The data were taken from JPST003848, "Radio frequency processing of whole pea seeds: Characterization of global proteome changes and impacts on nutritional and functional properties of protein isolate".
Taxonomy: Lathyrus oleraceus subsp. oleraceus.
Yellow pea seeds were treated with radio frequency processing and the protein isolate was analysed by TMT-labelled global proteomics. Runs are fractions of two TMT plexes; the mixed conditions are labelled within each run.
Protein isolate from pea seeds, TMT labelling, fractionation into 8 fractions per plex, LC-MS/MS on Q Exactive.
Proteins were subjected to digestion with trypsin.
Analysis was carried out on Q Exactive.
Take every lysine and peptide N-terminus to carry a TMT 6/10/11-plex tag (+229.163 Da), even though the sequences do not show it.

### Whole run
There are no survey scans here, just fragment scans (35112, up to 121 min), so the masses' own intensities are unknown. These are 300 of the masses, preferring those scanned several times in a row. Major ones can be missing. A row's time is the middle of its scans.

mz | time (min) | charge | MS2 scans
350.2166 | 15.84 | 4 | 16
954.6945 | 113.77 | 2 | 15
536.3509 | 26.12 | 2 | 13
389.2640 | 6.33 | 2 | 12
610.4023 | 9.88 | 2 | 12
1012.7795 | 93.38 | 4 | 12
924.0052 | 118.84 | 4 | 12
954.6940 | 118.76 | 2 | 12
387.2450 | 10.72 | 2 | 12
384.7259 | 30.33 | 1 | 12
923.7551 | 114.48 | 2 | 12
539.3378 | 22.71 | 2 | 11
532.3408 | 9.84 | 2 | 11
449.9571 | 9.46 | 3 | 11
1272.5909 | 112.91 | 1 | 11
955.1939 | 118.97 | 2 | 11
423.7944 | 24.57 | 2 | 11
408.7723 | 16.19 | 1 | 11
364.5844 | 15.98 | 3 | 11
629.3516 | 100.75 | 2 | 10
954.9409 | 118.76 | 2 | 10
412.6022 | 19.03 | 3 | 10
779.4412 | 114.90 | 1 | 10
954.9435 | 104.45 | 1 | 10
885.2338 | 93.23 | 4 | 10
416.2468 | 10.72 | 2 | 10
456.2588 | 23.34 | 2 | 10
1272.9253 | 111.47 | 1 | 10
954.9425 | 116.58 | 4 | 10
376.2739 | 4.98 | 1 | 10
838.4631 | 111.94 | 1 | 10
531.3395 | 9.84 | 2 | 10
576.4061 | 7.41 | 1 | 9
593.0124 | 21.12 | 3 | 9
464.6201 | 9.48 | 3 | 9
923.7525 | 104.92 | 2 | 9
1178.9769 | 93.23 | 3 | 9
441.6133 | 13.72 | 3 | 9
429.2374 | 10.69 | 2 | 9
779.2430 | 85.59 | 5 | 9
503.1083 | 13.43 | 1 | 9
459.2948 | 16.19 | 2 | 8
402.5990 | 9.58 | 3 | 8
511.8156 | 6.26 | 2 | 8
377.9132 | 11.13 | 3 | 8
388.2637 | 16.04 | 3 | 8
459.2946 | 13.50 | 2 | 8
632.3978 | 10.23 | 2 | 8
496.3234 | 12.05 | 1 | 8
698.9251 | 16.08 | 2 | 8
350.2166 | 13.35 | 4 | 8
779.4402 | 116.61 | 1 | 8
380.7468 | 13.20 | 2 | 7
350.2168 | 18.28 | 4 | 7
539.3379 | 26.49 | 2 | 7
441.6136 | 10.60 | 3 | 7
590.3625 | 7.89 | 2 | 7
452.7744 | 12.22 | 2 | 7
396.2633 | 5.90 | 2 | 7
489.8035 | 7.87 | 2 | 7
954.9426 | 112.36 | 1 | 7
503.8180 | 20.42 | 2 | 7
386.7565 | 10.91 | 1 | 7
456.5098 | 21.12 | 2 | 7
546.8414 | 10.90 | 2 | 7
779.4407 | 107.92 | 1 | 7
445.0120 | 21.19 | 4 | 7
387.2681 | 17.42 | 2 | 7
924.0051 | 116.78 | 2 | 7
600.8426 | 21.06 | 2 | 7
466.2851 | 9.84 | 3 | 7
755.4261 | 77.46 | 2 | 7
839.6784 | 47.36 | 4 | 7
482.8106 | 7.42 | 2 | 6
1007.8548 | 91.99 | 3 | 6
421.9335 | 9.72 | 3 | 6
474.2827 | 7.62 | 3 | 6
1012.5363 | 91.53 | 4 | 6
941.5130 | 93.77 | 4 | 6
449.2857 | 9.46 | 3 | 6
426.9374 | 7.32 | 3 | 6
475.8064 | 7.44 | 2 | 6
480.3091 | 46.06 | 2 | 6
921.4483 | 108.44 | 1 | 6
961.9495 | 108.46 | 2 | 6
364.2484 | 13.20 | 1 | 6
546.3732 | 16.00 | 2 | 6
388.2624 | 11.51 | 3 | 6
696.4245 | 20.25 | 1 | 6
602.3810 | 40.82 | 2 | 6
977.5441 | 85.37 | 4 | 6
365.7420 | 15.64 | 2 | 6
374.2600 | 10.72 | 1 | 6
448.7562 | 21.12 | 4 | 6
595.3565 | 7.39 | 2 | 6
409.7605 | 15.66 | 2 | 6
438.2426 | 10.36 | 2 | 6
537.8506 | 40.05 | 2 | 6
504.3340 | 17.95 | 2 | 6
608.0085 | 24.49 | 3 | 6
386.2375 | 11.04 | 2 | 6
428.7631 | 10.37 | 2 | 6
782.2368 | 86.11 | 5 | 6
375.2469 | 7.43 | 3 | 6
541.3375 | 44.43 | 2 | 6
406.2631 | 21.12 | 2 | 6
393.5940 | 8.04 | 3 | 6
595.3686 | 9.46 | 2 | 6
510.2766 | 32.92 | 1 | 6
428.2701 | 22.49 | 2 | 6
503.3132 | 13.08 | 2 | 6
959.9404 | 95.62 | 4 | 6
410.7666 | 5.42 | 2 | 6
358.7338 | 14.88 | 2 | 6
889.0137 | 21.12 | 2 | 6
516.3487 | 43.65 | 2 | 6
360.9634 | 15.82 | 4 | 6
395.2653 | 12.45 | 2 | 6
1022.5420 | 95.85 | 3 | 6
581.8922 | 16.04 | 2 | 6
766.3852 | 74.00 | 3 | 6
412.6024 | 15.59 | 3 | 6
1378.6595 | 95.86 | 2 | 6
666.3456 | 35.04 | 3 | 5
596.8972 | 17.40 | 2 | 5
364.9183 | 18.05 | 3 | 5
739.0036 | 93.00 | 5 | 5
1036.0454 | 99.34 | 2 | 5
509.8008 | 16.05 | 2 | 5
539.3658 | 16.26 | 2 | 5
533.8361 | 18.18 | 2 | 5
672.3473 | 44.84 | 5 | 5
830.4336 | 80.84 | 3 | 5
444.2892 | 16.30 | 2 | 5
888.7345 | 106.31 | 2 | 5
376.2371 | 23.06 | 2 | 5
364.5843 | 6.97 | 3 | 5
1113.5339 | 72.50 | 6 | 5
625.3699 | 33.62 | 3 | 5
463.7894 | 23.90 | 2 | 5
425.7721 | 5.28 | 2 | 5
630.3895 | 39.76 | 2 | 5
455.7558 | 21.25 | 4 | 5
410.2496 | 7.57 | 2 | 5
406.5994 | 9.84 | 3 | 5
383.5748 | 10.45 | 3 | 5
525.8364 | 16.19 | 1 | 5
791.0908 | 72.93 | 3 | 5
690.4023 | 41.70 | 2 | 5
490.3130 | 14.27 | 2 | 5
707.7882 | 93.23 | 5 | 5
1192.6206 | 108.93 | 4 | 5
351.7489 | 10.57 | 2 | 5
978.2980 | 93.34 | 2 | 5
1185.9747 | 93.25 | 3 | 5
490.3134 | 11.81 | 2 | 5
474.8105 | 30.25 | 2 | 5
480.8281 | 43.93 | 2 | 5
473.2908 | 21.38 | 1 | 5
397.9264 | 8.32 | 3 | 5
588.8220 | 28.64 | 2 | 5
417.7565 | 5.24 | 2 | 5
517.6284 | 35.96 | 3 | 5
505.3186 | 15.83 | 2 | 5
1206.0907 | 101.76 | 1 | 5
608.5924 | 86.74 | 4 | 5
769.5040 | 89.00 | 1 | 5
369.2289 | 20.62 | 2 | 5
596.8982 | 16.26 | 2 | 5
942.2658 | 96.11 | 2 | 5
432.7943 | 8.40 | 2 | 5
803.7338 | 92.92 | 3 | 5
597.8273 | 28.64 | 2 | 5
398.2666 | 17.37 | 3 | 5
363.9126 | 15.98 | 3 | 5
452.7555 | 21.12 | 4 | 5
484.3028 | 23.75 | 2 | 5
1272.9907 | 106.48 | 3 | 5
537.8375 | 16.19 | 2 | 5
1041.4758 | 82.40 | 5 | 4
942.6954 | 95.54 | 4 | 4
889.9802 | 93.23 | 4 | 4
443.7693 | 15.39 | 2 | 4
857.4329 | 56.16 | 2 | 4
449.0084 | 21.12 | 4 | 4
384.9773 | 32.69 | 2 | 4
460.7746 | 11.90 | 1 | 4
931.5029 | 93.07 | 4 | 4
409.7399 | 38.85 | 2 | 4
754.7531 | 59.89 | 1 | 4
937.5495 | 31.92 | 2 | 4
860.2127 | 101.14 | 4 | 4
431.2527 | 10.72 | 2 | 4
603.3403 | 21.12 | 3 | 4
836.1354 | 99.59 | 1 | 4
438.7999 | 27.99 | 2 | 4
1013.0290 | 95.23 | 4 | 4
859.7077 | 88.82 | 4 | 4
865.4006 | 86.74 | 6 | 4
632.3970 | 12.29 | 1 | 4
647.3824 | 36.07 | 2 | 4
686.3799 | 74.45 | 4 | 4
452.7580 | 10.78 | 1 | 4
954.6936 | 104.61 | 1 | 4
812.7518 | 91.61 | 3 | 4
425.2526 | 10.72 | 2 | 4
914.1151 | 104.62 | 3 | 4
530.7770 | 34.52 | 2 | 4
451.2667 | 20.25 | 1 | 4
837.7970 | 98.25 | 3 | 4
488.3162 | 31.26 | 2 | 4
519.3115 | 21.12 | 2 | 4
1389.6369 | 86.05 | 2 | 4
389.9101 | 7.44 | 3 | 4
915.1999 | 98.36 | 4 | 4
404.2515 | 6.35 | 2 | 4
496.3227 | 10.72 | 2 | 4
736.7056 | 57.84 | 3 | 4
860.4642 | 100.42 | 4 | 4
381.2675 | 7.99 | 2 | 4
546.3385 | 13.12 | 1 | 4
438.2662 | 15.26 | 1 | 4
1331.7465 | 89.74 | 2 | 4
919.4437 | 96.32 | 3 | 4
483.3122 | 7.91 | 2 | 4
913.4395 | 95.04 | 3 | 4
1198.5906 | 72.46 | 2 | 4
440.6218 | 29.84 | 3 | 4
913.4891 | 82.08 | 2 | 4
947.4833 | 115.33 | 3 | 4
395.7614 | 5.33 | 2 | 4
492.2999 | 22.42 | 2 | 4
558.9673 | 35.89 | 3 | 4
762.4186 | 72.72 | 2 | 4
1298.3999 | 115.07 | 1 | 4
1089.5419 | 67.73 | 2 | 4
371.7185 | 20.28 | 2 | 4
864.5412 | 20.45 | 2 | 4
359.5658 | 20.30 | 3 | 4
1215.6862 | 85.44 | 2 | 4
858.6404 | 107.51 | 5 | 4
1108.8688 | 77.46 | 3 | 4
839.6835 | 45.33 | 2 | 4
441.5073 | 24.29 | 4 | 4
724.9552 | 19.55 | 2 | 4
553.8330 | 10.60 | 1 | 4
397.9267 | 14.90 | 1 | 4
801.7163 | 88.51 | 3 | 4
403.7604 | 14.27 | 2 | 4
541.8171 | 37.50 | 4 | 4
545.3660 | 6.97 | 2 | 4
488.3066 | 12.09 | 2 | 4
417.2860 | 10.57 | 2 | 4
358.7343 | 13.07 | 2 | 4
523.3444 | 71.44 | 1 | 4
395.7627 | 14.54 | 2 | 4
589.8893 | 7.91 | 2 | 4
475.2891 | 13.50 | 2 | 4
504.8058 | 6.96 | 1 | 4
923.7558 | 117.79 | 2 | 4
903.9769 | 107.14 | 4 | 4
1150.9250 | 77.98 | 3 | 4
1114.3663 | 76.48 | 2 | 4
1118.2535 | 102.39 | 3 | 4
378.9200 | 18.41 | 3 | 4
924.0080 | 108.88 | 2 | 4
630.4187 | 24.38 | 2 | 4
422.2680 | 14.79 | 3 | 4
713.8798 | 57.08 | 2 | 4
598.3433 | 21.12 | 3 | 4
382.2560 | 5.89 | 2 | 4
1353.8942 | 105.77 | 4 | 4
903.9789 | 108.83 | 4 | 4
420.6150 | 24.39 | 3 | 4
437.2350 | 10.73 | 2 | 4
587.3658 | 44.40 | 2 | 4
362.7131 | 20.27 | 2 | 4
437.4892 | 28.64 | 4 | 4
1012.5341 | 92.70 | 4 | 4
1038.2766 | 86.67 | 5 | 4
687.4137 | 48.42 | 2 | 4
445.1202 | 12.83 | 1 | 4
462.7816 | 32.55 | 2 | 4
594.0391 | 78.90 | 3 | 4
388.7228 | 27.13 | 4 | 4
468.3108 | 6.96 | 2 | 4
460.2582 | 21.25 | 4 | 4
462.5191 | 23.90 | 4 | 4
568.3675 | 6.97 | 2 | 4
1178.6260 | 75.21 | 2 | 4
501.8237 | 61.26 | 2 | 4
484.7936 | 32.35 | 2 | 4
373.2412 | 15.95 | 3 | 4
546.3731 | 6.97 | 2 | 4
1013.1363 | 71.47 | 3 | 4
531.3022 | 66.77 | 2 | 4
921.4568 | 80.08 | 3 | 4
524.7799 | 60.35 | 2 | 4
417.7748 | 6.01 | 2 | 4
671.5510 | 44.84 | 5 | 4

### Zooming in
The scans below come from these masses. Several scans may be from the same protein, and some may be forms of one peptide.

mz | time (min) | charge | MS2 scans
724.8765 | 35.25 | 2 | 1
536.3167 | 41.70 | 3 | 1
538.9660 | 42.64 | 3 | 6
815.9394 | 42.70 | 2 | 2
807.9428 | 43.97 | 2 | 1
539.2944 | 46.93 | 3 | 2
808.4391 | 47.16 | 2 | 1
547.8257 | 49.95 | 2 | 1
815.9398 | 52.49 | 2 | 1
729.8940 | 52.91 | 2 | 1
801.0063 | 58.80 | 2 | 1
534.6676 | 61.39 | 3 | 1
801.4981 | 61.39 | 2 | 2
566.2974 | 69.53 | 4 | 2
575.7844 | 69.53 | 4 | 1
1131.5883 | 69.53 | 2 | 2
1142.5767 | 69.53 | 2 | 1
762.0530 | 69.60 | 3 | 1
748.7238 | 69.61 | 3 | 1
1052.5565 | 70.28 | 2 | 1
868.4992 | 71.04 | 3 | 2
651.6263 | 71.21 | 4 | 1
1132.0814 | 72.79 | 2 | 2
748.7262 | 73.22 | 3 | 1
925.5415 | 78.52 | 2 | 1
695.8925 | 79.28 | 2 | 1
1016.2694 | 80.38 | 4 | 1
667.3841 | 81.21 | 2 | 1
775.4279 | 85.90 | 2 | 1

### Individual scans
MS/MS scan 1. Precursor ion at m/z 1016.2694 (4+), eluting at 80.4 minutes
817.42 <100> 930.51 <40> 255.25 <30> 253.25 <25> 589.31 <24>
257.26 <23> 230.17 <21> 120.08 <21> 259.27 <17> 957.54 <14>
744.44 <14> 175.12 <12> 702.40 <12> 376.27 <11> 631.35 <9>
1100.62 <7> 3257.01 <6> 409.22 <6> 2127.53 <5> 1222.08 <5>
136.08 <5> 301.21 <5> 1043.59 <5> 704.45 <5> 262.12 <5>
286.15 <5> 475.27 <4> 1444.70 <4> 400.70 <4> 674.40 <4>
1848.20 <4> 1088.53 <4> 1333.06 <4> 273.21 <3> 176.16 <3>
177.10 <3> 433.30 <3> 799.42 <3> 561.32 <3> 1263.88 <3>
Top candidate: ASSNLDLLGFGINAENNQRNFLAGDEDNVISQIQR (confidence 90%)
Protein: Vicilin (P13918)
Assigned peaks:
y1: 175.12
y5: 631.35
y6: 744.44
y8: 957.54
y13: 1444.70
b1: 301.21
b3: 475.27
b4: 589.31
b5: 702.40
b6: 817.42
b7: 930.51
b8: 1043.59
b9: 1100.62
y2-NH3: 286.15
y21-NH3²⁺: 1222.08
b6-H2O: 799.42
a1: 273.21
a4: 561.32
a5: 674.40
internal-NF: 262.12
imm F: 120.08
intact tag: 230.17

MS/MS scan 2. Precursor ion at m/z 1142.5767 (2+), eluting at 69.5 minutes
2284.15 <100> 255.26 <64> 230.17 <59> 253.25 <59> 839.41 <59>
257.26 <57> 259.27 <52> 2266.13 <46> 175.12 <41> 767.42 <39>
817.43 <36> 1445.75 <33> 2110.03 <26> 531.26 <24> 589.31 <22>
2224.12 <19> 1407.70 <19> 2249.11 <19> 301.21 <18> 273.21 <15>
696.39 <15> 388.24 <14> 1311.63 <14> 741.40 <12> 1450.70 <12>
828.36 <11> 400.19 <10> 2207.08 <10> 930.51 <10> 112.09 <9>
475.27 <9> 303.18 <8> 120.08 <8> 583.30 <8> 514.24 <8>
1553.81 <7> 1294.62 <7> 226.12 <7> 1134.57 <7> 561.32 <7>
Against scan 1, the neutral mass is about 1777.91 Da lighter. Shared peaks include that scan's b1, b3, b4 and y1.
Top candidate: ASSNLDLLGFGINAENNQR plus a sodium ion in place of a proton (+21.982 Da), site not determined (confidence 90%)
Protein: Vicilin (P13918)
Assigned peaks:
y1: 175.12
y2: 303.18
y4: 531.26
y13: 1445.75
b1: 301.21
b2: 388.24
b3: 475.27
b4: 589.31
b6: 839.41
b13: 1553.81
b18: 2110.03
y3-NH3: 400.19
y4-NH3: 514.24
y7-NH3: 828.36
a1: 273.21
a4: 561.32
p: 2284.15
imm R-NH3: 112.09
imm F: 120.08
intact tag: 230.17

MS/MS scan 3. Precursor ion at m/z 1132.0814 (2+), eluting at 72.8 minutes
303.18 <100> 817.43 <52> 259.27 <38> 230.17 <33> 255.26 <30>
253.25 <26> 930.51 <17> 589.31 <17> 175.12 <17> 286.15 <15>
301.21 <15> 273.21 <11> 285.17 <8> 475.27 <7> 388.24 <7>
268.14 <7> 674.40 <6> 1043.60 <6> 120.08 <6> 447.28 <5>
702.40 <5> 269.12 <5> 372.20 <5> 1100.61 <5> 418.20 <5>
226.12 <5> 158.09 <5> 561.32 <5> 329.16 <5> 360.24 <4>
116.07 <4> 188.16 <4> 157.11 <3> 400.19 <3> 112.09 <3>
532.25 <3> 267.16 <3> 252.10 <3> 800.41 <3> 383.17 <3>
Against scan 2, this peptide measures about 20.99 Da lighter. Shared peaks include that scan's b1, b2, b3, b4, y1 and y2.
Top candidate: ASSNLDLLGFGINAENN[Deamidated]QR (confidence 99%)
Protein: Vicilin (P13918)
Assigned peaks:
y1: 175.12
y2: 303.18
y3: 418.20
y4: 532.25
b1: 301.21
b2: 388.24
b3: 475.27
b4: 589.31
b5: 702.40
b6: 817.43
b7: 930.51
b8: 1043.60
b9: 1100.61
y1-H2O: 157.11
y1-NH3: 158.09
y2-H2O: 285.17
y2-NH3: 286.15
y3-H2O: 400.19
b6-NH3: 800.41
a1: 273.21
a2: 360.24
a3: 447.28
a4: 561.32
a5: 674.40
imm R-NH3: 112.09
imm F: 120.08
intact tag: 230.17

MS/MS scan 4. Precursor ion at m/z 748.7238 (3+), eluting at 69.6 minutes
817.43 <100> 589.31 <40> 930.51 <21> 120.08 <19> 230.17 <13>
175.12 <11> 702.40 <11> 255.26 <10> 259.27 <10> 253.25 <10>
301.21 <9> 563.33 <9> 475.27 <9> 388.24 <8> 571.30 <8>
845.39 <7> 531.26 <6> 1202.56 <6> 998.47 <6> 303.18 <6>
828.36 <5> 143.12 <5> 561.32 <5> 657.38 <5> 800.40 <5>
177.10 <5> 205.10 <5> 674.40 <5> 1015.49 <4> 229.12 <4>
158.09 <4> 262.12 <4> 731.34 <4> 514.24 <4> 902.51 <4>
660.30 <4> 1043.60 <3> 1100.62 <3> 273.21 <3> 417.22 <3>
Top candidate: no reliable match

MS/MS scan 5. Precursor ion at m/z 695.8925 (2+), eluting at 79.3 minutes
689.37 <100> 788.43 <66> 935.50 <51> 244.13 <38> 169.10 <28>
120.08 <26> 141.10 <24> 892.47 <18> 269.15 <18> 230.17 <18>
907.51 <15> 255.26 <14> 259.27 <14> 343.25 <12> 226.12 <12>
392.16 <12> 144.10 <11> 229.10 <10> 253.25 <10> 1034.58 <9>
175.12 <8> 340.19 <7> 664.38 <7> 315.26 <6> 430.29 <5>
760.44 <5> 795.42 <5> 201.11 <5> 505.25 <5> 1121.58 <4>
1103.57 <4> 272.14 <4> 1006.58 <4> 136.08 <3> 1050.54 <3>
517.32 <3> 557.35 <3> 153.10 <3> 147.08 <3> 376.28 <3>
Top candidate: LSSGDVFVIPAG (confidence 99%)
Protein: Vicilin (P13918)
Assigned peaks:
y2: 147.08
y3: 244.13
b1: 343.25
b2: 430.29
b3: 517.32
b5: 689.37
b6: 788.43
b7: 935.50
b8: 1034.58
y3-H2O: 226.12
a1: 315.26
a6: 760.44
a7: 907.51
a8: 1006.58
internal-PA-CO: 141.10
internal-PA: 169.10
imm F: 120.08
intact tag: 230.17

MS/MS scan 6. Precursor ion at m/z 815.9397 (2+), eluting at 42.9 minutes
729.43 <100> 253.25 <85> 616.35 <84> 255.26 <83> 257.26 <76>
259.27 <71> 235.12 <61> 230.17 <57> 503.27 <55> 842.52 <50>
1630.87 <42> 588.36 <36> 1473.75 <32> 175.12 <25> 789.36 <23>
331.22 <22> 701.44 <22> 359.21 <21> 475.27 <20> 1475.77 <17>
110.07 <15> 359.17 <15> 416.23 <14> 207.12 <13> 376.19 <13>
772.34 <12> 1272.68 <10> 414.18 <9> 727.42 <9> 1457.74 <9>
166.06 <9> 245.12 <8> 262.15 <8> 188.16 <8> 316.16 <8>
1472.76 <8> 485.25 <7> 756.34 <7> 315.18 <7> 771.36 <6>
Top candidate: EGSLLLPH[Oxidation]YNSR (confidence 25%); EGSILLPH[Oxidation]YNSR (confidence 25%); EGSLLLP[Oxidation]HYNSR (confidence 20%)
Protein: Vicilin (P13918), if the peptide is right
Assigned peaks (top candidate):
y1: 175.12
y2: 262.15
y3: 376.19
y6: 789.36
y11: 1272.68
b1: 359.21
b2: 416.23
b3: 503.27
b4: 616.35
b5: 729.43
b6: 842.52
y2-NH3: 245.12
y3-NH3: 359.17
y6-H2O: 771.36
y6-NH3: 772.34
b3-H2O: 485.25
a1: 331.22
a3: 475.27
a4: 588.36
a5: 701.44
p: 1630.87
internal-PH[Oxidation]Y: 414.18
imm H: 110.07
intact tag: 230.17

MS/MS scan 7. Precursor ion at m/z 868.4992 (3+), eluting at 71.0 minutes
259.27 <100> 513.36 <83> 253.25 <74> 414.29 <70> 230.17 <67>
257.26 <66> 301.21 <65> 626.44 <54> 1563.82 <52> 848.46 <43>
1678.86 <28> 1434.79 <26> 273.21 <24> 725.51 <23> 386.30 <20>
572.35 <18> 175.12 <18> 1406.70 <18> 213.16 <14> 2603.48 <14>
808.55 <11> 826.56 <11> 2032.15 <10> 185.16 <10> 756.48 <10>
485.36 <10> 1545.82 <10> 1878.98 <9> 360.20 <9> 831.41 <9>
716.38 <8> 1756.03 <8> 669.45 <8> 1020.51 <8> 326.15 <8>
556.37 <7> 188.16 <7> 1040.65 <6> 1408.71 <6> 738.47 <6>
Top candidate: AIVIVTVN[Deamidated]EGKGDFELVGQR (confidence 99%)
Protein: Vicilin (P13918)
Assigned peaks:
y1: 175.12
y3: 360.20
y5: 572.35
y7: 848.46
y9: 1020.51
y11: 1434.79
y12: 1563.82
y13: 1678.86
y15: 1878.98
b1: 301.21
b2: 414.29
b3: 513.36
b4: 626.44
b5: 725.51
b6: 826.56
b8: 1040.65
b13: 1756.03
b15: 2032.15
y12-H2O: 1545.82
b6-H2O: 808.55
a1: 273.21
a2: 386.30
a3: 485.36
p: 2603.48
internal-IV-CO: 185.16
internal-IV: 213.16
intact tag: 230.17

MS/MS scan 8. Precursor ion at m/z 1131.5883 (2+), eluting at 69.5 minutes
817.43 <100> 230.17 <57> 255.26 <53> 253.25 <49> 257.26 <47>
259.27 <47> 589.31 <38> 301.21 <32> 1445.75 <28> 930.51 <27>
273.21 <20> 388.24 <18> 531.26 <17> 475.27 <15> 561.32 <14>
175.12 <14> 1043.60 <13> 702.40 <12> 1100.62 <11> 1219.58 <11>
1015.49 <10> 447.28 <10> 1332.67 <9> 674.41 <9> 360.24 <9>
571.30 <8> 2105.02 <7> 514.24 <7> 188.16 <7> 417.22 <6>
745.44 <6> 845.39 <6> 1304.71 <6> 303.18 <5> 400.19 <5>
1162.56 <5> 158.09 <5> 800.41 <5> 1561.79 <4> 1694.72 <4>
Against scan 3, the neutral mass is about 0.99 Da lighter. Recurring here: that scan's b4, b5, b6, b7, b8, b9, y1 and y2. Shifted by that mass: that scan's y3 to 417.22, y4 to 531.26.
Top candidate: ASSNLDLLGFGINAENNQR (confidence 99%)
Protein: Vicilin (P13918)
Assigned peaks:
y1: 175.12
y2: 303.18
y3: 417.22
y4: 531.26
y7: 845.39
y9: 1015.49
y10: 1162.56
y11: 1219.58
y12: 1332.67
y13: 1445.75
b1: 301.21
b2: 388.24
b3: 475.27
b4: 589.31
b5: 702.40
b6: 817.43
b7: 930.51
b8: 1043.60
b9: 1100.62
b11: 1304.71
y1-NH3: 158.09
y3-NH3: 400.19
y4-NH3: 514.24
b4-H2O: 571.30
a1: 273.21
a2: 360.24
a3: 447.28
a4: 561.32
a5: 674.41
intact tag: 230.17

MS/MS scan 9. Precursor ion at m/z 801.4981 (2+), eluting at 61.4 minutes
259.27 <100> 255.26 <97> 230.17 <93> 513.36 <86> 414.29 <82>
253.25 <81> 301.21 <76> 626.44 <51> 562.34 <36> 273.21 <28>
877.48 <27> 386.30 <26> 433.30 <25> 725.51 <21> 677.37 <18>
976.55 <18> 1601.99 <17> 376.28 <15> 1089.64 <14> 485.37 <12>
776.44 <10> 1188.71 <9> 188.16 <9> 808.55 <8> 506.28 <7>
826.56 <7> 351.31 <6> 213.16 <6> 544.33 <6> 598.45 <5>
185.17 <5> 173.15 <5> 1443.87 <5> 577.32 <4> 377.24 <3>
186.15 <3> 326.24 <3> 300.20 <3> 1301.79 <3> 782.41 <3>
Against scan 7, this peptide measures about 1001.49 Da lighter. The peaks in common include that scan's b1, b2, b3, b4, b5 and b6. Shifted by that mass: scan 7's y11 to 433.30 (y2 here), y12 to 562.34 (y3 here), y13 to 677.37 (y4 here), y15 to 877.48 (y6 here).
Top candidate: AIVIVTVN[Deamidated]EGK (confidence 99%)
Protein: Vicilin (P13918)
Assigned peaks:
y1: 376.28
y2: 433.30
y3: 562.34
y4: 677.37
y5: 776.44
y6: 877.48
y7: 976.55
y8: 1089.64
y9: 1188.71
y10: 1301.79
b1: 301.21
b2: 414.29
b3: 513.36
b4: 626.44
b5: 725.51
b6: 826.56
y3-H2O: 544.33
b6-H2O: 808.55
a1: 273.21
a2: 386.30
a3: 485.37
a4: 598.45
p: 1601.99
internal-IV-CO: 185.17
internal-IV: 213.16
internal-IVI: 326.24
intact tag: 230.17

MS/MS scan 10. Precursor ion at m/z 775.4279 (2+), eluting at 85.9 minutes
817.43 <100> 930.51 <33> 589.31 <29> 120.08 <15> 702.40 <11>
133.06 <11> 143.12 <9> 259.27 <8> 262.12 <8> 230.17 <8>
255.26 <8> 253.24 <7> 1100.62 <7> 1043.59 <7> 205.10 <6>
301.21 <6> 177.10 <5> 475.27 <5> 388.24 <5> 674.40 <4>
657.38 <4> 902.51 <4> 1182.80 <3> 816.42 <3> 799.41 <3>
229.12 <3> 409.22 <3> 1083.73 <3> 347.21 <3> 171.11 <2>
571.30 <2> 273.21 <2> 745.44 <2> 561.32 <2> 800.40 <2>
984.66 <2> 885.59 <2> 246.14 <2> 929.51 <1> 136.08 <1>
Compared with scan 8, this peptide measures about 712.32 Da lighter. Recurring here: that scan's b2, b3, b4, b5, b6, b7, b8 and b9.
Top candidate: ASSNLDLLGFGIN (confidence 99%)
Protein: Vicilin (P13918)
Assigned peaks:
y1: 133.06
y2: 246.14
b1: 301.21
b2: 388.24
b3: 475.27
b4: 589.31
b5: 702.40
b6: 817.43
b7: 930.51
b8: 1043.59
b9: 1100.62
y2-NH3: 229.12
b4-H2O: 571.30
b6-H2O: 799.41
b6-NH3: 800.40
a1: 273.21
a4: 561.32
a5: 674.40
a7: 902.51
internal-LG-CO: 143.12
internal-LG: 171.11
internal-GF-CO: 177.10
internal-GF: 205.10
internal-GFG: 262.12
imm F: 120.08
intact tag: 230.17

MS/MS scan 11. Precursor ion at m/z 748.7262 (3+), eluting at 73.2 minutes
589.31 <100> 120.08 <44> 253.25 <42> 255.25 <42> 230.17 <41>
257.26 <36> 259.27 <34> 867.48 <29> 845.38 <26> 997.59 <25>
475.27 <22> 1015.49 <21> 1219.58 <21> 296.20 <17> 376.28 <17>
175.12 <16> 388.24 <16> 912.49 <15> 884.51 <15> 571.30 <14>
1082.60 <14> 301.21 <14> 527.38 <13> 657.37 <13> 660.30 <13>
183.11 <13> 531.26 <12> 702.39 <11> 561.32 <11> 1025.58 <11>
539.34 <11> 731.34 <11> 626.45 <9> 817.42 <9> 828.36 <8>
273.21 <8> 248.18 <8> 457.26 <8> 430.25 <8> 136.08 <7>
Top candidate: ASSNLD[Dehydrated]LLGFGINAENNQR (confidence 45%)
Protein: Vicilin (P13918), if the peptide is right
Assigned peaks:
y1: 175.12
y4: 531.26
y5: 660.30
y6: 731.34
y7: 845.38
y9: 1015.49
y11: 1219.58
b1: 301.21
b2: 388.24
b3: 475.27
b4: 589.31
b5: 702.39
b7: 912.49
b8: 1025.58
b9: 1082.60
y7-NH3: 828.36
b3-H2O: 457.26
b4-H2O: 571.30
a1: 273.21
a4: 561.32
a7: 884.51
a8: 997.59
imm F: 120.08
intact tag: 230.17

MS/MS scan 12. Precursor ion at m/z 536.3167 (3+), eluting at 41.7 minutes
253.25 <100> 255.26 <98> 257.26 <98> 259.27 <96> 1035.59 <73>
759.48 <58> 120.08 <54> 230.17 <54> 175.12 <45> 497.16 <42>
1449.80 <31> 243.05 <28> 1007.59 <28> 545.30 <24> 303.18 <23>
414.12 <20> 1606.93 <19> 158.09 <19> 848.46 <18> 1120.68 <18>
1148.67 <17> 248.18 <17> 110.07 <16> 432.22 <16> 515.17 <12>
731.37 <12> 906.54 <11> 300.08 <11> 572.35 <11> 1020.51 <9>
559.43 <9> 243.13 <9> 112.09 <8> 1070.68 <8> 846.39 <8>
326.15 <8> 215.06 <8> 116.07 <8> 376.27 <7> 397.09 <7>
Against scan 7, this peptide measures about 996.55 Da lighter. Recurring here: scan 7's y1, y5, y7 and y9. Moved by the same mass: scan 7's b13 to 759.48 (b3 here), b15 to 1035.59 (b5 here).
Top candidate: KGDFELVGQR (confidence 99%)
Protein: Vicilin (P13918)
Assigned peaks:
y1: 175.12
y2: 303.18
y5: 572.35
y7: 848.46
y9: 1020.51
b3: 759.48
b4: 906.54
b5: 1035.59
b6: 1148.67
y1-NH3: 158.09
a1: 559.43
a5: 1007.59
a6: 1120.68
p: 1606.93
imm R-NH3: 112.09
imm F: 120.08
intact tag: 230.17

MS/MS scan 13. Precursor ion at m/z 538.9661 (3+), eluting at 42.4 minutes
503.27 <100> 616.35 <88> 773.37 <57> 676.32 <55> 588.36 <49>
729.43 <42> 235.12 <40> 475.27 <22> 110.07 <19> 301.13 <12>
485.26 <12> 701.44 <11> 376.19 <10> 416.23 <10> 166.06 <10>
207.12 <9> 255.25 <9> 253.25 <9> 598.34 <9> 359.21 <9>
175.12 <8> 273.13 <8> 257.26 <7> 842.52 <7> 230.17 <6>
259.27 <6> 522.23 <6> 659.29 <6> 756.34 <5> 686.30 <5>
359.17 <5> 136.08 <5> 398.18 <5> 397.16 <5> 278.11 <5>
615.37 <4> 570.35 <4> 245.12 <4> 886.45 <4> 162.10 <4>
Top candidate: EGSLLLPHYNSR (confidence 50%); EGSILLPHYNSR (confidence 50%)
The sequence fits with Ile and with Leu.
Protein: Vicilin (P13918)
Assigned peaks (top candidate):
y1: 175.12
y3: 376.19
y5: 676.32
y6: 773.37
y7: 886.45
b1: 359.21
b2: 416.23
b3: 503.27
b4: 616.35
b5: 729.43
b6: 842.52
y2-NH3: 245.12
y3-NH3: 359.17
y4-NH3: 522.23
y5-NH3: 659.29
y6-NH3: 756.34
b3-H2O: 485.26
b4-H2O: 598.34
a3: 475.27
a4: 588.36
a5: 701.44
internal-PH-CO: 207.12
internal-PH: 235.12
internal-HY-CO: 273.13
internal-YN: 278.11
internal-HY: 301.13
internal-PHY: 398.18
imm H: 110.07
imm Y: 136.08
intact tag: 230.17

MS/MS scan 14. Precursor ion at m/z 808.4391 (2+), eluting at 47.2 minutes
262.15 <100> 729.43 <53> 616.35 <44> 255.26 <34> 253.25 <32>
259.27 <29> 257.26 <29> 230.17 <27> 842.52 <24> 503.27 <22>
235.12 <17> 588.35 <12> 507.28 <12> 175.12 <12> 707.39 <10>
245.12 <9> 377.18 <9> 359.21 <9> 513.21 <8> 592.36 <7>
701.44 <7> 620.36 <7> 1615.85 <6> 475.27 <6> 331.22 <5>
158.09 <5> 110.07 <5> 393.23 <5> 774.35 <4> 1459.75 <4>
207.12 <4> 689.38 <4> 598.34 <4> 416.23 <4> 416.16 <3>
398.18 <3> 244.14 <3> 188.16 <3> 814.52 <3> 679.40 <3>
Top candidate: EGSLLLPHYN[Deamidated]SR (confidence 50%); EGSILLPHYN[Deamidated]SR (confidence 50%)
The sequence fits with Ile and with Leu.
Protein: Vicilin (P13918)
Assigned peaks (top candidate):
y1: 175.12
y2: 262.15
y3: 377.18
y6: 774.35
b1: 359.21
b2: 416.23
b3: 503.27
b4: 616.35
b5: 729.43
b6: 842.52
y1-NH3: 158.09
y2-H2O: 244.14
y2-NH3: 245.12
b4-H2O: 598.34
a1: 331.22
a3: 475.27
a4: 588.35
a5: 701.44
a6: 814.52
p: 1615.85
internal-PH-CO: 207.12
internal-PH: 235.12
internal-PHY: 398.18
internal-HYN[Deamidated]: 416.16
internal-PHYN[Deamidated]: 513.21
imm H: 110.07
intact tag: 230.17

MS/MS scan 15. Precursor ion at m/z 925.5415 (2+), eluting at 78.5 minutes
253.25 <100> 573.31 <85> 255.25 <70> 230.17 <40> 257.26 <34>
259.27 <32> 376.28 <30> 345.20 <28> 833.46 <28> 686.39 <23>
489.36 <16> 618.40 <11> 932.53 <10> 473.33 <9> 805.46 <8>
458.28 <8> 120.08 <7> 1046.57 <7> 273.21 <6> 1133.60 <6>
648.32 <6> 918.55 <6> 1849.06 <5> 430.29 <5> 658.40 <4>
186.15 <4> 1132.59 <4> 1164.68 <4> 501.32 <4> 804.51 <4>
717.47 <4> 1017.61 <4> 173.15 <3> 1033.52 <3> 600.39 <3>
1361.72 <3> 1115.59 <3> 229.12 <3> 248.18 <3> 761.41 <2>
Top candidate: DLDIFVNSVEIK (confidence 99%)
Protein: Vicilin (P13918)
Assigned peaks:
y1: 376.28
y2: 489.36
y3: 618.40
y4: 717.47
y5: 804.51
y6: 918.55
y7: 1017.61
y8: 1164.68
b1: 345.20
b2: 458.28
b3: 573.31
b4: 686.39
b5: 833.46
b6: 932.53
b7: 1046.57
b8: 1133.60
b10: 1361.72
y3-H2O: 600.39
b8-H2O: 1115.59
a2: 430.29
a4: 658.40
a5: 805.46
internal-LD: 229.12
imm F: 120.08
intact tag: 230.17

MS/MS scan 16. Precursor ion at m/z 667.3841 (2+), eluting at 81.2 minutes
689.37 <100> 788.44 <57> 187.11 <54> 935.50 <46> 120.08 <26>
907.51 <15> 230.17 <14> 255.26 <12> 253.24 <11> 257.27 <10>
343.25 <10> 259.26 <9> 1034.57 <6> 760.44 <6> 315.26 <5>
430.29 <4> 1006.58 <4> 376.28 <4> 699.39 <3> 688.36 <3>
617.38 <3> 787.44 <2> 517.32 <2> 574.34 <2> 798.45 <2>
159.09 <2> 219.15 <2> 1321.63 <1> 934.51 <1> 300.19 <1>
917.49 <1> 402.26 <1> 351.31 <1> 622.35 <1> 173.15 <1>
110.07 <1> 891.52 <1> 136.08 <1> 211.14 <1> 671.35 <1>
Against scan 5, this peptide measures about 57.02 Da lighter. Recurring here: scan 5's b1, b2, b3, b5, b6, b7 and b8. Moved by the same mass: that scan's y3 to 187.11 (y2 here).
Top candidate: LSSGDVFVIPA (confidence 99%)
Protein: Vicilin (P13918)
Assigned peaks:
y2: 187.11
y3: 300.19
b1: 343.25
b2: 430.29
b3: 517.32
b4: 574.34
b5: 689.37
b6: 788.44
b7: 935.50
b8: 1034.57
b5-H2O: 671.35
b7-H2O: 917.49
a1: 315.26
a6: 760.44
a7: 907.51
a8: 1006.58
internal-IP: 211.14
imm F: 120.08
intact tag: 230.17

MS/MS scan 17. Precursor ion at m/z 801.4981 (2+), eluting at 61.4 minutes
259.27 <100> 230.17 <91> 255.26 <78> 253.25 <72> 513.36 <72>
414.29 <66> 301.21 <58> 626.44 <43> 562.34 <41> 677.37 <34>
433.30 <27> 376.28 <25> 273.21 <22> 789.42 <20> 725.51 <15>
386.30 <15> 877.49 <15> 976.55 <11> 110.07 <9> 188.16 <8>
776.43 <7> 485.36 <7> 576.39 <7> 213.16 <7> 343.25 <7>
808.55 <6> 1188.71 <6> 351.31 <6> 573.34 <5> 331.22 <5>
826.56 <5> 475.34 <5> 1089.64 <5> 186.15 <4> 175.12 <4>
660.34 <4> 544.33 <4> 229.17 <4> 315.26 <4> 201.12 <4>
Same precursor as scan 9 and at about the same time. Recurring here: scan 9's y2, y3, y4, y5, y6, y7, y8 and y9.
Top candidate: AIVIVTVN[Deamidated]EGK (confidence 99%)
Protein: Vicilin (P13918)
Assigned peaks:
y1: 376.28
y2: 433.30
y3: 562.34
y4: 677.37
y5: 776.43
y6: 877.49
y7: 976.55
y8: 1089.64
y9: 1188.71
b1: 301.21
b2: 414.29
b3: 513.36
b4: 626.44
b5: 725.51
b6: 826.56
y3-H2O: 544.33
y4-NH3: 660.34
b6-H2O: 808.55
a1: 273.21
a2: 386.30
a3: 485.36
internal-VT: 201.12
internal-IV: 213.16
intact tag: 230.17

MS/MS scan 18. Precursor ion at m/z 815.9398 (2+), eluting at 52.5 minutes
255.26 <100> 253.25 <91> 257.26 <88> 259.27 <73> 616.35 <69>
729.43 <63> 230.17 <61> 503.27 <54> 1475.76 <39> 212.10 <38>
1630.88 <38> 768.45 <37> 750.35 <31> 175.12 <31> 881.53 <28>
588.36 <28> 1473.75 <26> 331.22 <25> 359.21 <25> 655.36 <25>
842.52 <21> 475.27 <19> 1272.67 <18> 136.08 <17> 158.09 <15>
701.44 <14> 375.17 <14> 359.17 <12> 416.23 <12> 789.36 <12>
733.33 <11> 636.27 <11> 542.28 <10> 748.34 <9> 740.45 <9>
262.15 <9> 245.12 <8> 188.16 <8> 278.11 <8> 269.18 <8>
Top candidate: EGSLLLPH[Oxidation]YNSR (confidence 30%); EGSLLLP[Oxidation]HYNSR (confidence 20%); EGSILLP[Oxidation]HYNSR (confidence 20%)
Protein: Vicilin (P13918), if the peptide is right
Assigned peaks (top candidate):
y1: 175.12
y2: 262.15
y6: 789.36
y11: 1272.67
b1: 359.21
b2: 416.23
b3: 503.27
b4: 616.35
b5: 729.43
b6: 842.52
y1-NH3: 158.09
y2-NH3: 245.12
y3-NH3: 359.17
a1: 331.22
a3: 475.27
a4: 588.36
a5: 701.44
p: 1630.88
imm Y: 136.08
intact tag: 230.17

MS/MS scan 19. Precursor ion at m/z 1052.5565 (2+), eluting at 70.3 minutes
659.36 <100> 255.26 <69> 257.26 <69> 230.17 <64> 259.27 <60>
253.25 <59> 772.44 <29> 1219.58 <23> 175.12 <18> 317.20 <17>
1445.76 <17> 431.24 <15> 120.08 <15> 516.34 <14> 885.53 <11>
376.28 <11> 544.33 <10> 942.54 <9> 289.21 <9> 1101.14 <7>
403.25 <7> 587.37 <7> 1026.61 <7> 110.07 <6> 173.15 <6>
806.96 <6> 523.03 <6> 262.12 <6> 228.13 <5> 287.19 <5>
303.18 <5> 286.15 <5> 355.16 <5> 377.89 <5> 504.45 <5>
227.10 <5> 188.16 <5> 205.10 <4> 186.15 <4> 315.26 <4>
Compared with scan 8, the neutral mass is about 158.06 Da lighter. Recurring here: that scan's y1, y2, y11 and y13. Moved by the same mass: that scan's b3 to 317.20 (b1 here), b4 to 431.24 (b2 here), b5 to 544.33 (b3 here), b6 to 659.36 (b4 here), b7 to 772.44 (b5 here).
Top candidate: SNLDLLGFGINAENNQR (confidence 99%)
Protein: Vicilin (P13918)
Assigned peaks:
y1: 175.12
y2: 303.18
y11: 1219.58
y13: 1445.76
b1: 317.20
b2: 431.24
b3: 544.33
b4: 659.36
b5: 772.44
b6: 885.53
b7: 942.54
y2-NH3: 286.15
a1: 289.21
a2: 403.25
a3: 516.34
internal-GF: 205.10
internal-NL: 228.13
internal-GFG: 262.12
imm F: 120.08
intact tag: 230.17

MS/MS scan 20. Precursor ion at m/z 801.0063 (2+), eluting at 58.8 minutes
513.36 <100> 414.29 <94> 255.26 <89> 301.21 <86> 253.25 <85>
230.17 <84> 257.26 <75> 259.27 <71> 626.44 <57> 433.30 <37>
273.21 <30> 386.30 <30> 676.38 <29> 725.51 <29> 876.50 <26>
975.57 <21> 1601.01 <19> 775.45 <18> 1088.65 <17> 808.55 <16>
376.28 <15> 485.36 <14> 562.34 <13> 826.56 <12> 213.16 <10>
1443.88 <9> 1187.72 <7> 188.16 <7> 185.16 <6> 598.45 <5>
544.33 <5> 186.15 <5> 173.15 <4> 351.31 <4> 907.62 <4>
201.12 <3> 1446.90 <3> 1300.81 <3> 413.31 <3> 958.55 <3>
Compared with scan 9, the neutral mass is about 0.98 Da lighter. Recurring here: that scan's b2, b3, b4, b5, b6, y1, y2 and y3. Shifted by that mass: that scan's y4 to 676.38, y5 to 775.45, y6 to 876.50, y7 to 975.57, y8 to 1088.65.
Top candidate: AIVIVTVNEGK (confidence 99%)
Protein: Vicilin (P13918)
Assigned peaks:
y1: 376.28
y2: 433.30
y3: 562.34
y4: 676.38
y5: 775.45
y6: 876.50
y7: 975.57
y8: 1088.65
y9: 1187.72
y10: 1300.81
b1: 301.21
b2: 414.29
b3: 513.36
b4: 626.44
b5: 725.51
b6: 826.56
y3-H2O: 544.33
y7-NH3: 958.55
b6-H2O: 808.55
b7-H2O: 907.62
a1: 273.21
a2: 386.30
a3: 485.36
a4: 598.45
p: 1601.01
internal-IV-CO: 185.16
internal-VT: 201.12
internal-IV: 213.16
intact tag: 230.17

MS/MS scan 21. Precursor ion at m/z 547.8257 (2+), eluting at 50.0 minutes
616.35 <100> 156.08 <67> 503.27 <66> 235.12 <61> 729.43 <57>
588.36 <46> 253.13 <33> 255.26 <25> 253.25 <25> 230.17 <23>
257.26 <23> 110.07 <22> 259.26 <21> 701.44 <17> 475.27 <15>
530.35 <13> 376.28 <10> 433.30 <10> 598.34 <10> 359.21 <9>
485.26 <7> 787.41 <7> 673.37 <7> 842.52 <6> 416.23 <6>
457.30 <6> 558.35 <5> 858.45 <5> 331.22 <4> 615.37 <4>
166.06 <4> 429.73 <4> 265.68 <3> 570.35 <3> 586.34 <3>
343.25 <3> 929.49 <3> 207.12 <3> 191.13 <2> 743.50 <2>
Top candidate: EGSLLLPH (confidence 50%); EGSILLPH (confidence 50%)
The sequence fits with Ile and with Leu.
Protein: Vicilin (P13918)
Assigned peaks (top candidate):
y1: 156.08
y2: 253.13
b1: 359.21
b2: 416.23
b3: 503.27
b4: 616.35
b5: 729.43
b6: 842.52
y2-H2O: 235.12
b3-H2O: 485.26
b4-H2O: 598.34
a1: 331.22
a3: 475.27
a4: 588.36
a5: 701.44
imm H: 110.07
intact tag: 230.17

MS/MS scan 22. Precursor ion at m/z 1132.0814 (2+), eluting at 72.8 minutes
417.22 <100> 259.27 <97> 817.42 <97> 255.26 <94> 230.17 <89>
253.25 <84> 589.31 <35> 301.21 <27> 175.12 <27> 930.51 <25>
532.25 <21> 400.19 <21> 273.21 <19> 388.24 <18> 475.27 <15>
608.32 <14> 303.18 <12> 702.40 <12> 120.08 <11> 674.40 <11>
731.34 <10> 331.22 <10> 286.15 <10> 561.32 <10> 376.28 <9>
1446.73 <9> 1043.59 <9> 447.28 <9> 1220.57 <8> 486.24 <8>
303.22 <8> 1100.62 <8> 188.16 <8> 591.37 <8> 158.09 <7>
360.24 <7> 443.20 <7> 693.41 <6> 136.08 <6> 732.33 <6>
The same precursor as scan 3 and at about the same time. A modification may sit on another residue here, which would move the fragments between the two sites. Shared peaks include that scan's b5, b6, b7, b8, b9, y1, y2 and y4.
Top candidate: ASSNLDLLGFGINAEN[Deamidated]NQR (confidence 99%)
Protein: Vicilin (P13918)
Assigned peaks:
y1: 175.12
y2: 303.18
y3: 417.22
y4: 532.25
y6: 732.33
y11: 1220.57
y13: 1446.73
b1: 301.21
b2: 388.24
b3: 475.27
b4: 589.31
b5: 702.40
b6: 817.42
b7: 930.51
b8: 1043.59
b9: 1100.62
y1-NH3: 158.09
y2-NH3: 286.15
y3-NH3: 400.19
a1: 273.21
a2: 360.24
a3: 447.28
a4: 561.32
a5: 674.40
imm F: 120.08
intact tag: 230.17

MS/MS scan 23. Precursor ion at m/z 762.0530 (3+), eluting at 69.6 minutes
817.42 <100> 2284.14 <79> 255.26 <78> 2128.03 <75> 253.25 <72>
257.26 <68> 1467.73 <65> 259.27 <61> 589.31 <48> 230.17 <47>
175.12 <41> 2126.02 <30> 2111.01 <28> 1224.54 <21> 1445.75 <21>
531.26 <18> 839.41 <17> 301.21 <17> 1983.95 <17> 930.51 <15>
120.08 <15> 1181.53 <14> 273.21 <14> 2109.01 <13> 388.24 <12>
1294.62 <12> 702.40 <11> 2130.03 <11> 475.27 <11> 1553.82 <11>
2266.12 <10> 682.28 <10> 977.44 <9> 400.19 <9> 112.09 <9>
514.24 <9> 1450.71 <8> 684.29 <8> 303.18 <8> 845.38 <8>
The same neutral mass and time as scan 2, whose b2, b3, b4, b6, b13, y2, y4 and y13 recur. So it is probably the same peptide, although on its own this scan gives no match.
Top candidate: no reliable match

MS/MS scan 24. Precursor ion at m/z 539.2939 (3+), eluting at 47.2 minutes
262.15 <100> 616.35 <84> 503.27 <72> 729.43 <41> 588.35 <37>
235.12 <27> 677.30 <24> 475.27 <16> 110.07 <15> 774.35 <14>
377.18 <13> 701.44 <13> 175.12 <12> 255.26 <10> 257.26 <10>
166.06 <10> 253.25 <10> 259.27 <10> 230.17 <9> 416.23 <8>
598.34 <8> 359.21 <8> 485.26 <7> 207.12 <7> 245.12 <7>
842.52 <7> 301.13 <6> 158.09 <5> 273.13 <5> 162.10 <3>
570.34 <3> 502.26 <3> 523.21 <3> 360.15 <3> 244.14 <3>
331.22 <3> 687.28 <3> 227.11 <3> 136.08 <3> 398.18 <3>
Top candidate: EGSLLLPHYN[Deamidated]SR (confidence 50%); EGSILLPHYN[Deamidated]SR (confidence 50%)
The sequence fits with Ile and with Leu.
Protein: Vicilin (P13918)
Assigned peaks (top candidate):
y1: 175.12
y2: 262.15
y3: 377.18
y5: 677.30
y6: 774.35
b1: 359.21
b2: 416.23
b3: 503.27
b4: 616.35
b5: 729.43
b6: 842.52
y1-NH3: 158.09
y2-H2O: 244.14
y2-NH3: 245.12
y3-NH3: 360.15
y4-NH3: 523.21
b3-H2O: 485.26
b4-H2O: 598.34
a1: 331.22
a3: 475.27
a4: 588.35
a5: 701.44
internal-PH-CO: 207.12
internal-PH: 235.12
internal-HY-CO: 273.13
internal-HY: 301.13
internal-PHY: 398.18
imm H: 110.07
imm Y: 136.08
intact tag: 230.17

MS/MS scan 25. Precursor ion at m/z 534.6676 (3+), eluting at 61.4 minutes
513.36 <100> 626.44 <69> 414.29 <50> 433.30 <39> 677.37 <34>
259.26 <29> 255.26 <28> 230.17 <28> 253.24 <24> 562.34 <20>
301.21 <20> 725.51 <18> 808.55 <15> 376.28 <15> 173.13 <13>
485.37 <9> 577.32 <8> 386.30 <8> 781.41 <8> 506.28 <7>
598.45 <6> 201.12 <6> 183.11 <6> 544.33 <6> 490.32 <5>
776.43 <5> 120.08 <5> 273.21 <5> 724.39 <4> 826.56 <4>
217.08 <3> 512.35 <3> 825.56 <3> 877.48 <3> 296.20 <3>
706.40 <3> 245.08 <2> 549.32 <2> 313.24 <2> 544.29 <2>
The same neutral mass as scan 9, at another charge and at about the same time. Shared peaks include that scan's b5, b6, y1, y2, y3, y4, y5 and y6.
Top candidate: AIVIVTVN[Deamidated]EGK (confidence 99%)
Protein: Vicilin (P13918)
Assigned peaks:
y1: 376.28
y2: 433.30
y3: 562.34
y4: 677.37
y5: 776.43
y6: 877.48
b1: 301.21
b2: 414.29
b3: 513.36
b4: 626.44
b5: 725.51
b6: 826.56
y3-H2O: 544.33
b6-H2O: 808.55
a1: 273.21
a2: 386.30
a3: 485.37
a4: 598.45
internal-VT-CO: 173.13
internal-VT-H2O: 183.11
internal-VT: 201.12
internal-N[Deamidated]E-CO: 217.08
internal-N[Deamidated]E: 245.08
intact tag: 230.17

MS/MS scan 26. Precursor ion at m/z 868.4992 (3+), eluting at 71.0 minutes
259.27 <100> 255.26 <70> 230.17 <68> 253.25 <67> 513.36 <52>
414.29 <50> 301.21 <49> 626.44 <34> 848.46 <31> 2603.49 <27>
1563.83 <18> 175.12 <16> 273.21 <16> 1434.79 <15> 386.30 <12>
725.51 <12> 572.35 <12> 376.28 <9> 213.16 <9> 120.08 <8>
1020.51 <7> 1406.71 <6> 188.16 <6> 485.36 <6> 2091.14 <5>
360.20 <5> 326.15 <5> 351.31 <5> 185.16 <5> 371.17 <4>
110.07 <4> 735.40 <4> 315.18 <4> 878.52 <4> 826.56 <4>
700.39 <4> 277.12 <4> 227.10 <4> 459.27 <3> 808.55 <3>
Same precursor as scan 7 and at about the same time. The peaks in common include that scan's b6, y1, y3, y5, y7, y9, y11 and y12.
Top candidate: AIVIVTVN[Deamidated]EGKGDFELVGQR (confidence 95%)
Protein: Vicilin (P13918)
Assigned peaks:
y1: 175.12
y3: 360.20
y4: 459.27
y5: 572.35
y7: 848.46
y9: 1020.51
y11: 1434.79
y12: 1563.83
y17: 2091.14
b1: 301.21
b2: 414.29
b3: 513.36
b4: 626.44
b5: 725.51
b6: 826.56
b13²⁺: 878.52
b6-H2O: 808.55
a1: 273.21
a2: 386.30
a3: 485.36
p: 2603.49
internal-IV-CO: 185.16
internal-IV: 213.16
internal-FE: 277.12
imm F: 120.08
intact tag: 230.17

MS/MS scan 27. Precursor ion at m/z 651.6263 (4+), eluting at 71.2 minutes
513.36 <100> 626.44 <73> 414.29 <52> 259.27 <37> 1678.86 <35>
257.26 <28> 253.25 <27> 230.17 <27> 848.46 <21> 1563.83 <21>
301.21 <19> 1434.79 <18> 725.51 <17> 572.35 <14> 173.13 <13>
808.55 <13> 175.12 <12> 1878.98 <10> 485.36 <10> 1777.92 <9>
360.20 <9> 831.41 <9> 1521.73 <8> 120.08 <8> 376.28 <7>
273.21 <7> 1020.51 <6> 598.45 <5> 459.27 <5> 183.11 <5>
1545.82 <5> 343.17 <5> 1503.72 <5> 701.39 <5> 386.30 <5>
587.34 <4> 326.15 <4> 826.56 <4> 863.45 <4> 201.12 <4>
The same neutral mass as scan 7, at another charge and at about the same time. Recurring here: scan 7's y3, y5, y7, y9, y11, y12, y13 and y15.
Top candidate: AIVIVTVN[Deamidated]EGKGDFELVGQR (confidence 95%)
Protein: Vicilin (P13918)
Assigned peaks:
y1: 175.12
y3: 360.20
y4: 459.27
y5: 572.35
y6: 701.39
y7: 848.46
y9: 1020.51
y11: 1434.79
y12: 1563.83
y13: 1678.86
y14: 1777.92
y15: 1878.98
b1: 301.21
b2: 414.29
b3: 513.36
b4: 626.44
b5: 725.51
b6: 826.56
y3-NH3: 343.17
y12-H2O: 1545.82
b6-H2O: 808.55
a1: 273.21
a2: 386.30
a3: 485.36
a4: 598.45
internal-VT-CO: 173.13
internal-VT-H2O: 183.11
internal-VT: 201.12
internal-GKGD: 587.34
imm F: 120.08
intact tag: 230.17

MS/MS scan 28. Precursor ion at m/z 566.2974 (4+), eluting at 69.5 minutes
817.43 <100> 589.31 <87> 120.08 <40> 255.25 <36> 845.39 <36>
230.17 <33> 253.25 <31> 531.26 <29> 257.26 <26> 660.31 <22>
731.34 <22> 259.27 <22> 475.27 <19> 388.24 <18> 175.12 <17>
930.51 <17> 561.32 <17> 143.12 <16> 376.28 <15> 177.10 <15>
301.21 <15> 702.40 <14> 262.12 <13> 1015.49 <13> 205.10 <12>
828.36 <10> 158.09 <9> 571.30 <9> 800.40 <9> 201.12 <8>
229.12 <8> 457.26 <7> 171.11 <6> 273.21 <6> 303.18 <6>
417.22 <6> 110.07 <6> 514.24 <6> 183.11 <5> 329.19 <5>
Same neutral mass as scan 8, at another charge and at about the same time. Recurring here: scan 8's b6, b7, y1, y2, y3, y4, y7 and y9.
Top candidate: ASSNLDLLGFGINAENNQR (confidence 99%)
Protein: Vicilin (P13918)
Assigned peaks:
y1: 175.12
y2: 303.18
y3: 417.22
y4: 531.26
y5: 660.31
y6: 731.34
y7: 845.39
y9: 1015.49
b1: 301.21
b2: 388.24
b3: 475.27
b4: 589.31
b5: 702.40
b6: 817.43
b7: 930.51
y1-NH3: 158.09
y4-NH3: 514.24
y7-NH3: 828.36
b3-H2O: 457.26
b4-H2O: 571.30
b6-NH3: 800.40
a1: 273.21
a4: 561.32
internal-LG-CO: 143.12
internal-LG: 171.11
internal-GF-CO: 177.10
internal-LD-CO: 201.12
internal-GF: 205.10
internal-LD: 229.12
internal-GFG: 262.12
imm F: 120.08
intact tag: 230.17

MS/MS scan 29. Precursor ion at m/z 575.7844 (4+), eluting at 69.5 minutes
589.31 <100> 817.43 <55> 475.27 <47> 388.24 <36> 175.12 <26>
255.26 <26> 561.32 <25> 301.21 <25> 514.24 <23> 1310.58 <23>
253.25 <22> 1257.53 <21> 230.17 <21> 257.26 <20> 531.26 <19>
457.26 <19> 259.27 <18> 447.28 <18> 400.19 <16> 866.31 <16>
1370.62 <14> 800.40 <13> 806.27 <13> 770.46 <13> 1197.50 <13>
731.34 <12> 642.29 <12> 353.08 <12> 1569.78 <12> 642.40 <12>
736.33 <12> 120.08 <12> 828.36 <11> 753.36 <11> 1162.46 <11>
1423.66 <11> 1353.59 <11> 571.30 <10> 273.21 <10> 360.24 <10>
Top candidate: unassigned

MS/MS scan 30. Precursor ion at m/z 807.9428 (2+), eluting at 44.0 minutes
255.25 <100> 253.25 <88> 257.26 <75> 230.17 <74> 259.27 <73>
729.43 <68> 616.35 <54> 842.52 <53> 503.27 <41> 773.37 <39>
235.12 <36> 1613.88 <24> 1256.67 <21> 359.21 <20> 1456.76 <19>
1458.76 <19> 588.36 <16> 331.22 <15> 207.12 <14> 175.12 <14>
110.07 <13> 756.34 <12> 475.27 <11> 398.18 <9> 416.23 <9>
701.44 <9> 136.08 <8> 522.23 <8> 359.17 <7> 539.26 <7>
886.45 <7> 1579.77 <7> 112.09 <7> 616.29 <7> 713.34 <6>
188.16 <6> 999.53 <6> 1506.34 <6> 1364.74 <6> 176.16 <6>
Top candidate: EGSLLLPHYNSR (confidence 50%); EGSILLPHYNSR (confidence 50%)
The sequence fits with Ile and with Leu.
Protein: Vicilin (P13918)
Assigned peaks (top candidate):
y1: 175.12
y4: 539.26
y6: 773.37
y7: 886.45
y8: 999.53
y11: 1256.67
b1: 359.21
b2: 416.23
b3: 503.27
b4: 616.35
b5: 729.43
b6: 842.52
y3-NH3: 359.17
y4-NH3: 522.23
y6-NH3: 756.34
a1: 331.22
a3: 475.27
a4: 588.36
a5: 701.44
internal-PH-CO: 207.12
internal-PH: 235.12
internal-PHY: 398.18
imm H: 110.07
imm R-NH3: 112.09
imm Y: 136.08
intact tag: 230.17

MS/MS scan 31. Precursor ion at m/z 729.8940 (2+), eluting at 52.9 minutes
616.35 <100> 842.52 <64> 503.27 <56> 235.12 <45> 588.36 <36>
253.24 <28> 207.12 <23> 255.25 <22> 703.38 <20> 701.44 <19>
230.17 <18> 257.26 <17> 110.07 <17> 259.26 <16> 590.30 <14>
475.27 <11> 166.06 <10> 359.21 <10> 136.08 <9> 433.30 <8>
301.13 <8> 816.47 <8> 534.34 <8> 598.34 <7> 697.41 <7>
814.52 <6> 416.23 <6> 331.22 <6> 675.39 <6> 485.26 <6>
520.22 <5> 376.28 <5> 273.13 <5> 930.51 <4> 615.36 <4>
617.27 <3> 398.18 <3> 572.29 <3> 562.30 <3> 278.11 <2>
Top candidate: EGSLLLPHYNS (confidence 50%); EGSILLPHYNS (confidence 50%)
The sequence fits with Ile and with Leu.
Protein: Vicilin (P13918)
Assigned peaks (top candidate):
y4: 520.22
y5: 617.27
b1: 359.21
b2: 416.23
b3: 503.27
b4: 616.35
b6: 842.52
b3-H2O: 485.26
b4-H2O: 598.34
a1: 331.22
a3: 475.27
a4: 588.36
a6: 814.52
internal-PH-CO: 207.12
internal-PH: 235.12
internal-HY-CO: 273.13
internal-YN: 278.11
internal-HY: 301.13
internal-PHY: 398.18
imm H: 110.07
imm Y: 136.08
intact tag: 230.17

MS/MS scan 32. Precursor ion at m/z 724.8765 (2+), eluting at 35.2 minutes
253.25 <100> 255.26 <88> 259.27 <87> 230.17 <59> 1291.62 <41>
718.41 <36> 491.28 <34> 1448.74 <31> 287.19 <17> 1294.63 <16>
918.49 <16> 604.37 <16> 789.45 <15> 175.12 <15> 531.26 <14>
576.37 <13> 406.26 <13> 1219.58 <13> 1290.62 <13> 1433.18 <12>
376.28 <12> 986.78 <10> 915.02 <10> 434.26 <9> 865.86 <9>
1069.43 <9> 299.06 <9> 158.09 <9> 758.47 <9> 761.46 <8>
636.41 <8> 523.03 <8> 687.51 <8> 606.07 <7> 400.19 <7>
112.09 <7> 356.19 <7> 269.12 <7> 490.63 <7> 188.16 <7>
Against scan 8, the neutral mass is about 813.42 Da lighter. The peaks in common include that scan's y1 and y4. Moved by the same mass: scan 8's b9 to 287.19 (b1 here), b11 to 491.28 (b3 here).
Top candidate: GFGINAENNQR (confidence 99%)
Protein: Vicilin (P13918)
Assigned peaks:
y1: 175.12
y4: 531.26
b1: 287.19
b2: 434.26
b3: 491.28
b4: 604.37
b5: 718.41
b6: 789.45
b7: 918.49
y1-NH3: 158.09
y3-NH3: 400.19
a2: 406.26
a4: 576.37
p: 1448.74
internal-GINA: 356.19
imm R-NH3: 112.09
intact tag: 230.17

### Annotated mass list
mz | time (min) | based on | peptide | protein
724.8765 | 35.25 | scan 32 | GFGINAENNQR | Vicilin (P13918)
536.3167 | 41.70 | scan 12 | KGDFELVGQR | Vicilin (P13918)
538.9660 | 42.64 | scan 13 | EGSLLLPHYNSR (I or L uncertain) | Vicilin (P13918)
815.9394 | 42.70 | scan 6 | EGSLLLPH[Oxidation]YNSR (only a guess) | Vicilin (P13918), if the peptide is right
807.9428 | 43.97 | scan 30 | EGSLLLPHYNSR (I or L uncertain) | Vicilin (P13918)
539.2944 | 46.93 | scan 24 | EGSLLLPHYN[Deamidated]SR (I or L uncertain) | Vicilin (P13918)
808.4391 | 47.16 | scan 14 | EGSLLLPHYN[Deamidated]SR (I or L uncertain) | Vicilin (P13918)
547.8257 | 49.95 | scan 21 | EGSLLLPH (I or L uncertain) | Vicilin (P13918)
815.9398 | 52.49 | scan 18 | EGSLLLPH[Oxidation]YNSR (only a guess) | Vicilin (P13918), if the peptide is right
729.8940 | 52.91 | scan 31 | EGSLLLPHYNS (I or L uncertain) | Vicilin (P13918)
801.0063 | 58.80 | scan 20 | AIVIVTVNEGK | Vicilin (P13918)
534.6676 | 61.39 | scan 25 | AIVIVTVN[Deamidated]EGK | Vicilin (P13918)
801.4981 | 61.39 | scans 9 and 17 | AIVIVTVN[Deamidated]EGK | Vicilin (P13918)
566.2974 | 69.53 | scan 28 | ASSNLDLLGFGINAENNQR | Vicilin (P13918)
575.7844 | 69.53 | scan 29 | unlabelled | -
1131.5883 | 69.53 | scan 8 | ASSNLDLLGFGINAENNQR | Vicilin (P13918)
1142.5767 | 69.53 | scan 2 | ASSNLDLLGFGINAENNQR plus a sodium ion in place of a proton (+21.982 Da), site not determined | Vicilin (P13918)
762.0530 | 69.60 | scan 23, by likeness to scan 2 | ASSNLDLLGFGINAENNQR with a sodium ion in place of a proton (+21.982 Da) (unlocalised) | Vicilin (P13918)
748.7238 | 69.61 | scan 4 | unlabelled | -
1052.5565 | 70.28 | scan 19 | SNLDLLGFGINAENNQR | Vicilin (P13918)
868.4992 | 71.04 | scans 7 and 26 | AIVIVTVN[Deamidated]EGKGDFELVGQR | Vicilin (P13918)
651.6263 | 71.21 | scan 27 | AIVIVTVN[Deamidated]EGKGDFELVGQR | Vicilin (P13918)
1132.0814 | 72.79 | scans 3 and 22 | ASSNLDLLGFGINAENN[Deamidated]QR | Vicilin (P13918)
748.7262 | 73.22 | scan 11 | ASSNLD[Dehydrated]LLGFGINAENNQR (only a guess) | Vicilin (P13918), if the peptide is right
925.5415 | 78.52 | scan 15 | DLDIFVNSVEIK | Vicilin (P13918)
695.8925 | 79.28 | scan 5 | LSSGDVFVIPAG | Vicilin (P13918)
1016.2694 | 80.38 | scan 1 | ASSNLDLLGFGINAENNQRNFLAGDEDNVISQIQR | Vicilin (P13918)
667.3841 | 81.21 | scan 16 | LSSGDVFVIPA | Vicilin (P13918)
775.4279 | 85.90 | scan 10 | ASSNLDLLGFGIN | Vicilin (P13918)

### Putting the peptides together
- Scans 1, 2, 3, 5, 7, 8, 9, 10, 12, 13, 14, 15, 16, 17, 19, 20, 21, 22, 24, 25, 26, 27, 28, 30, 31 and 32: 14 peptides of Vicilin (P13918). These scans cover residues 283-326, 359-370 and 377-411 of its 459 residues. Scans 6, 11 and 18 may belong here too.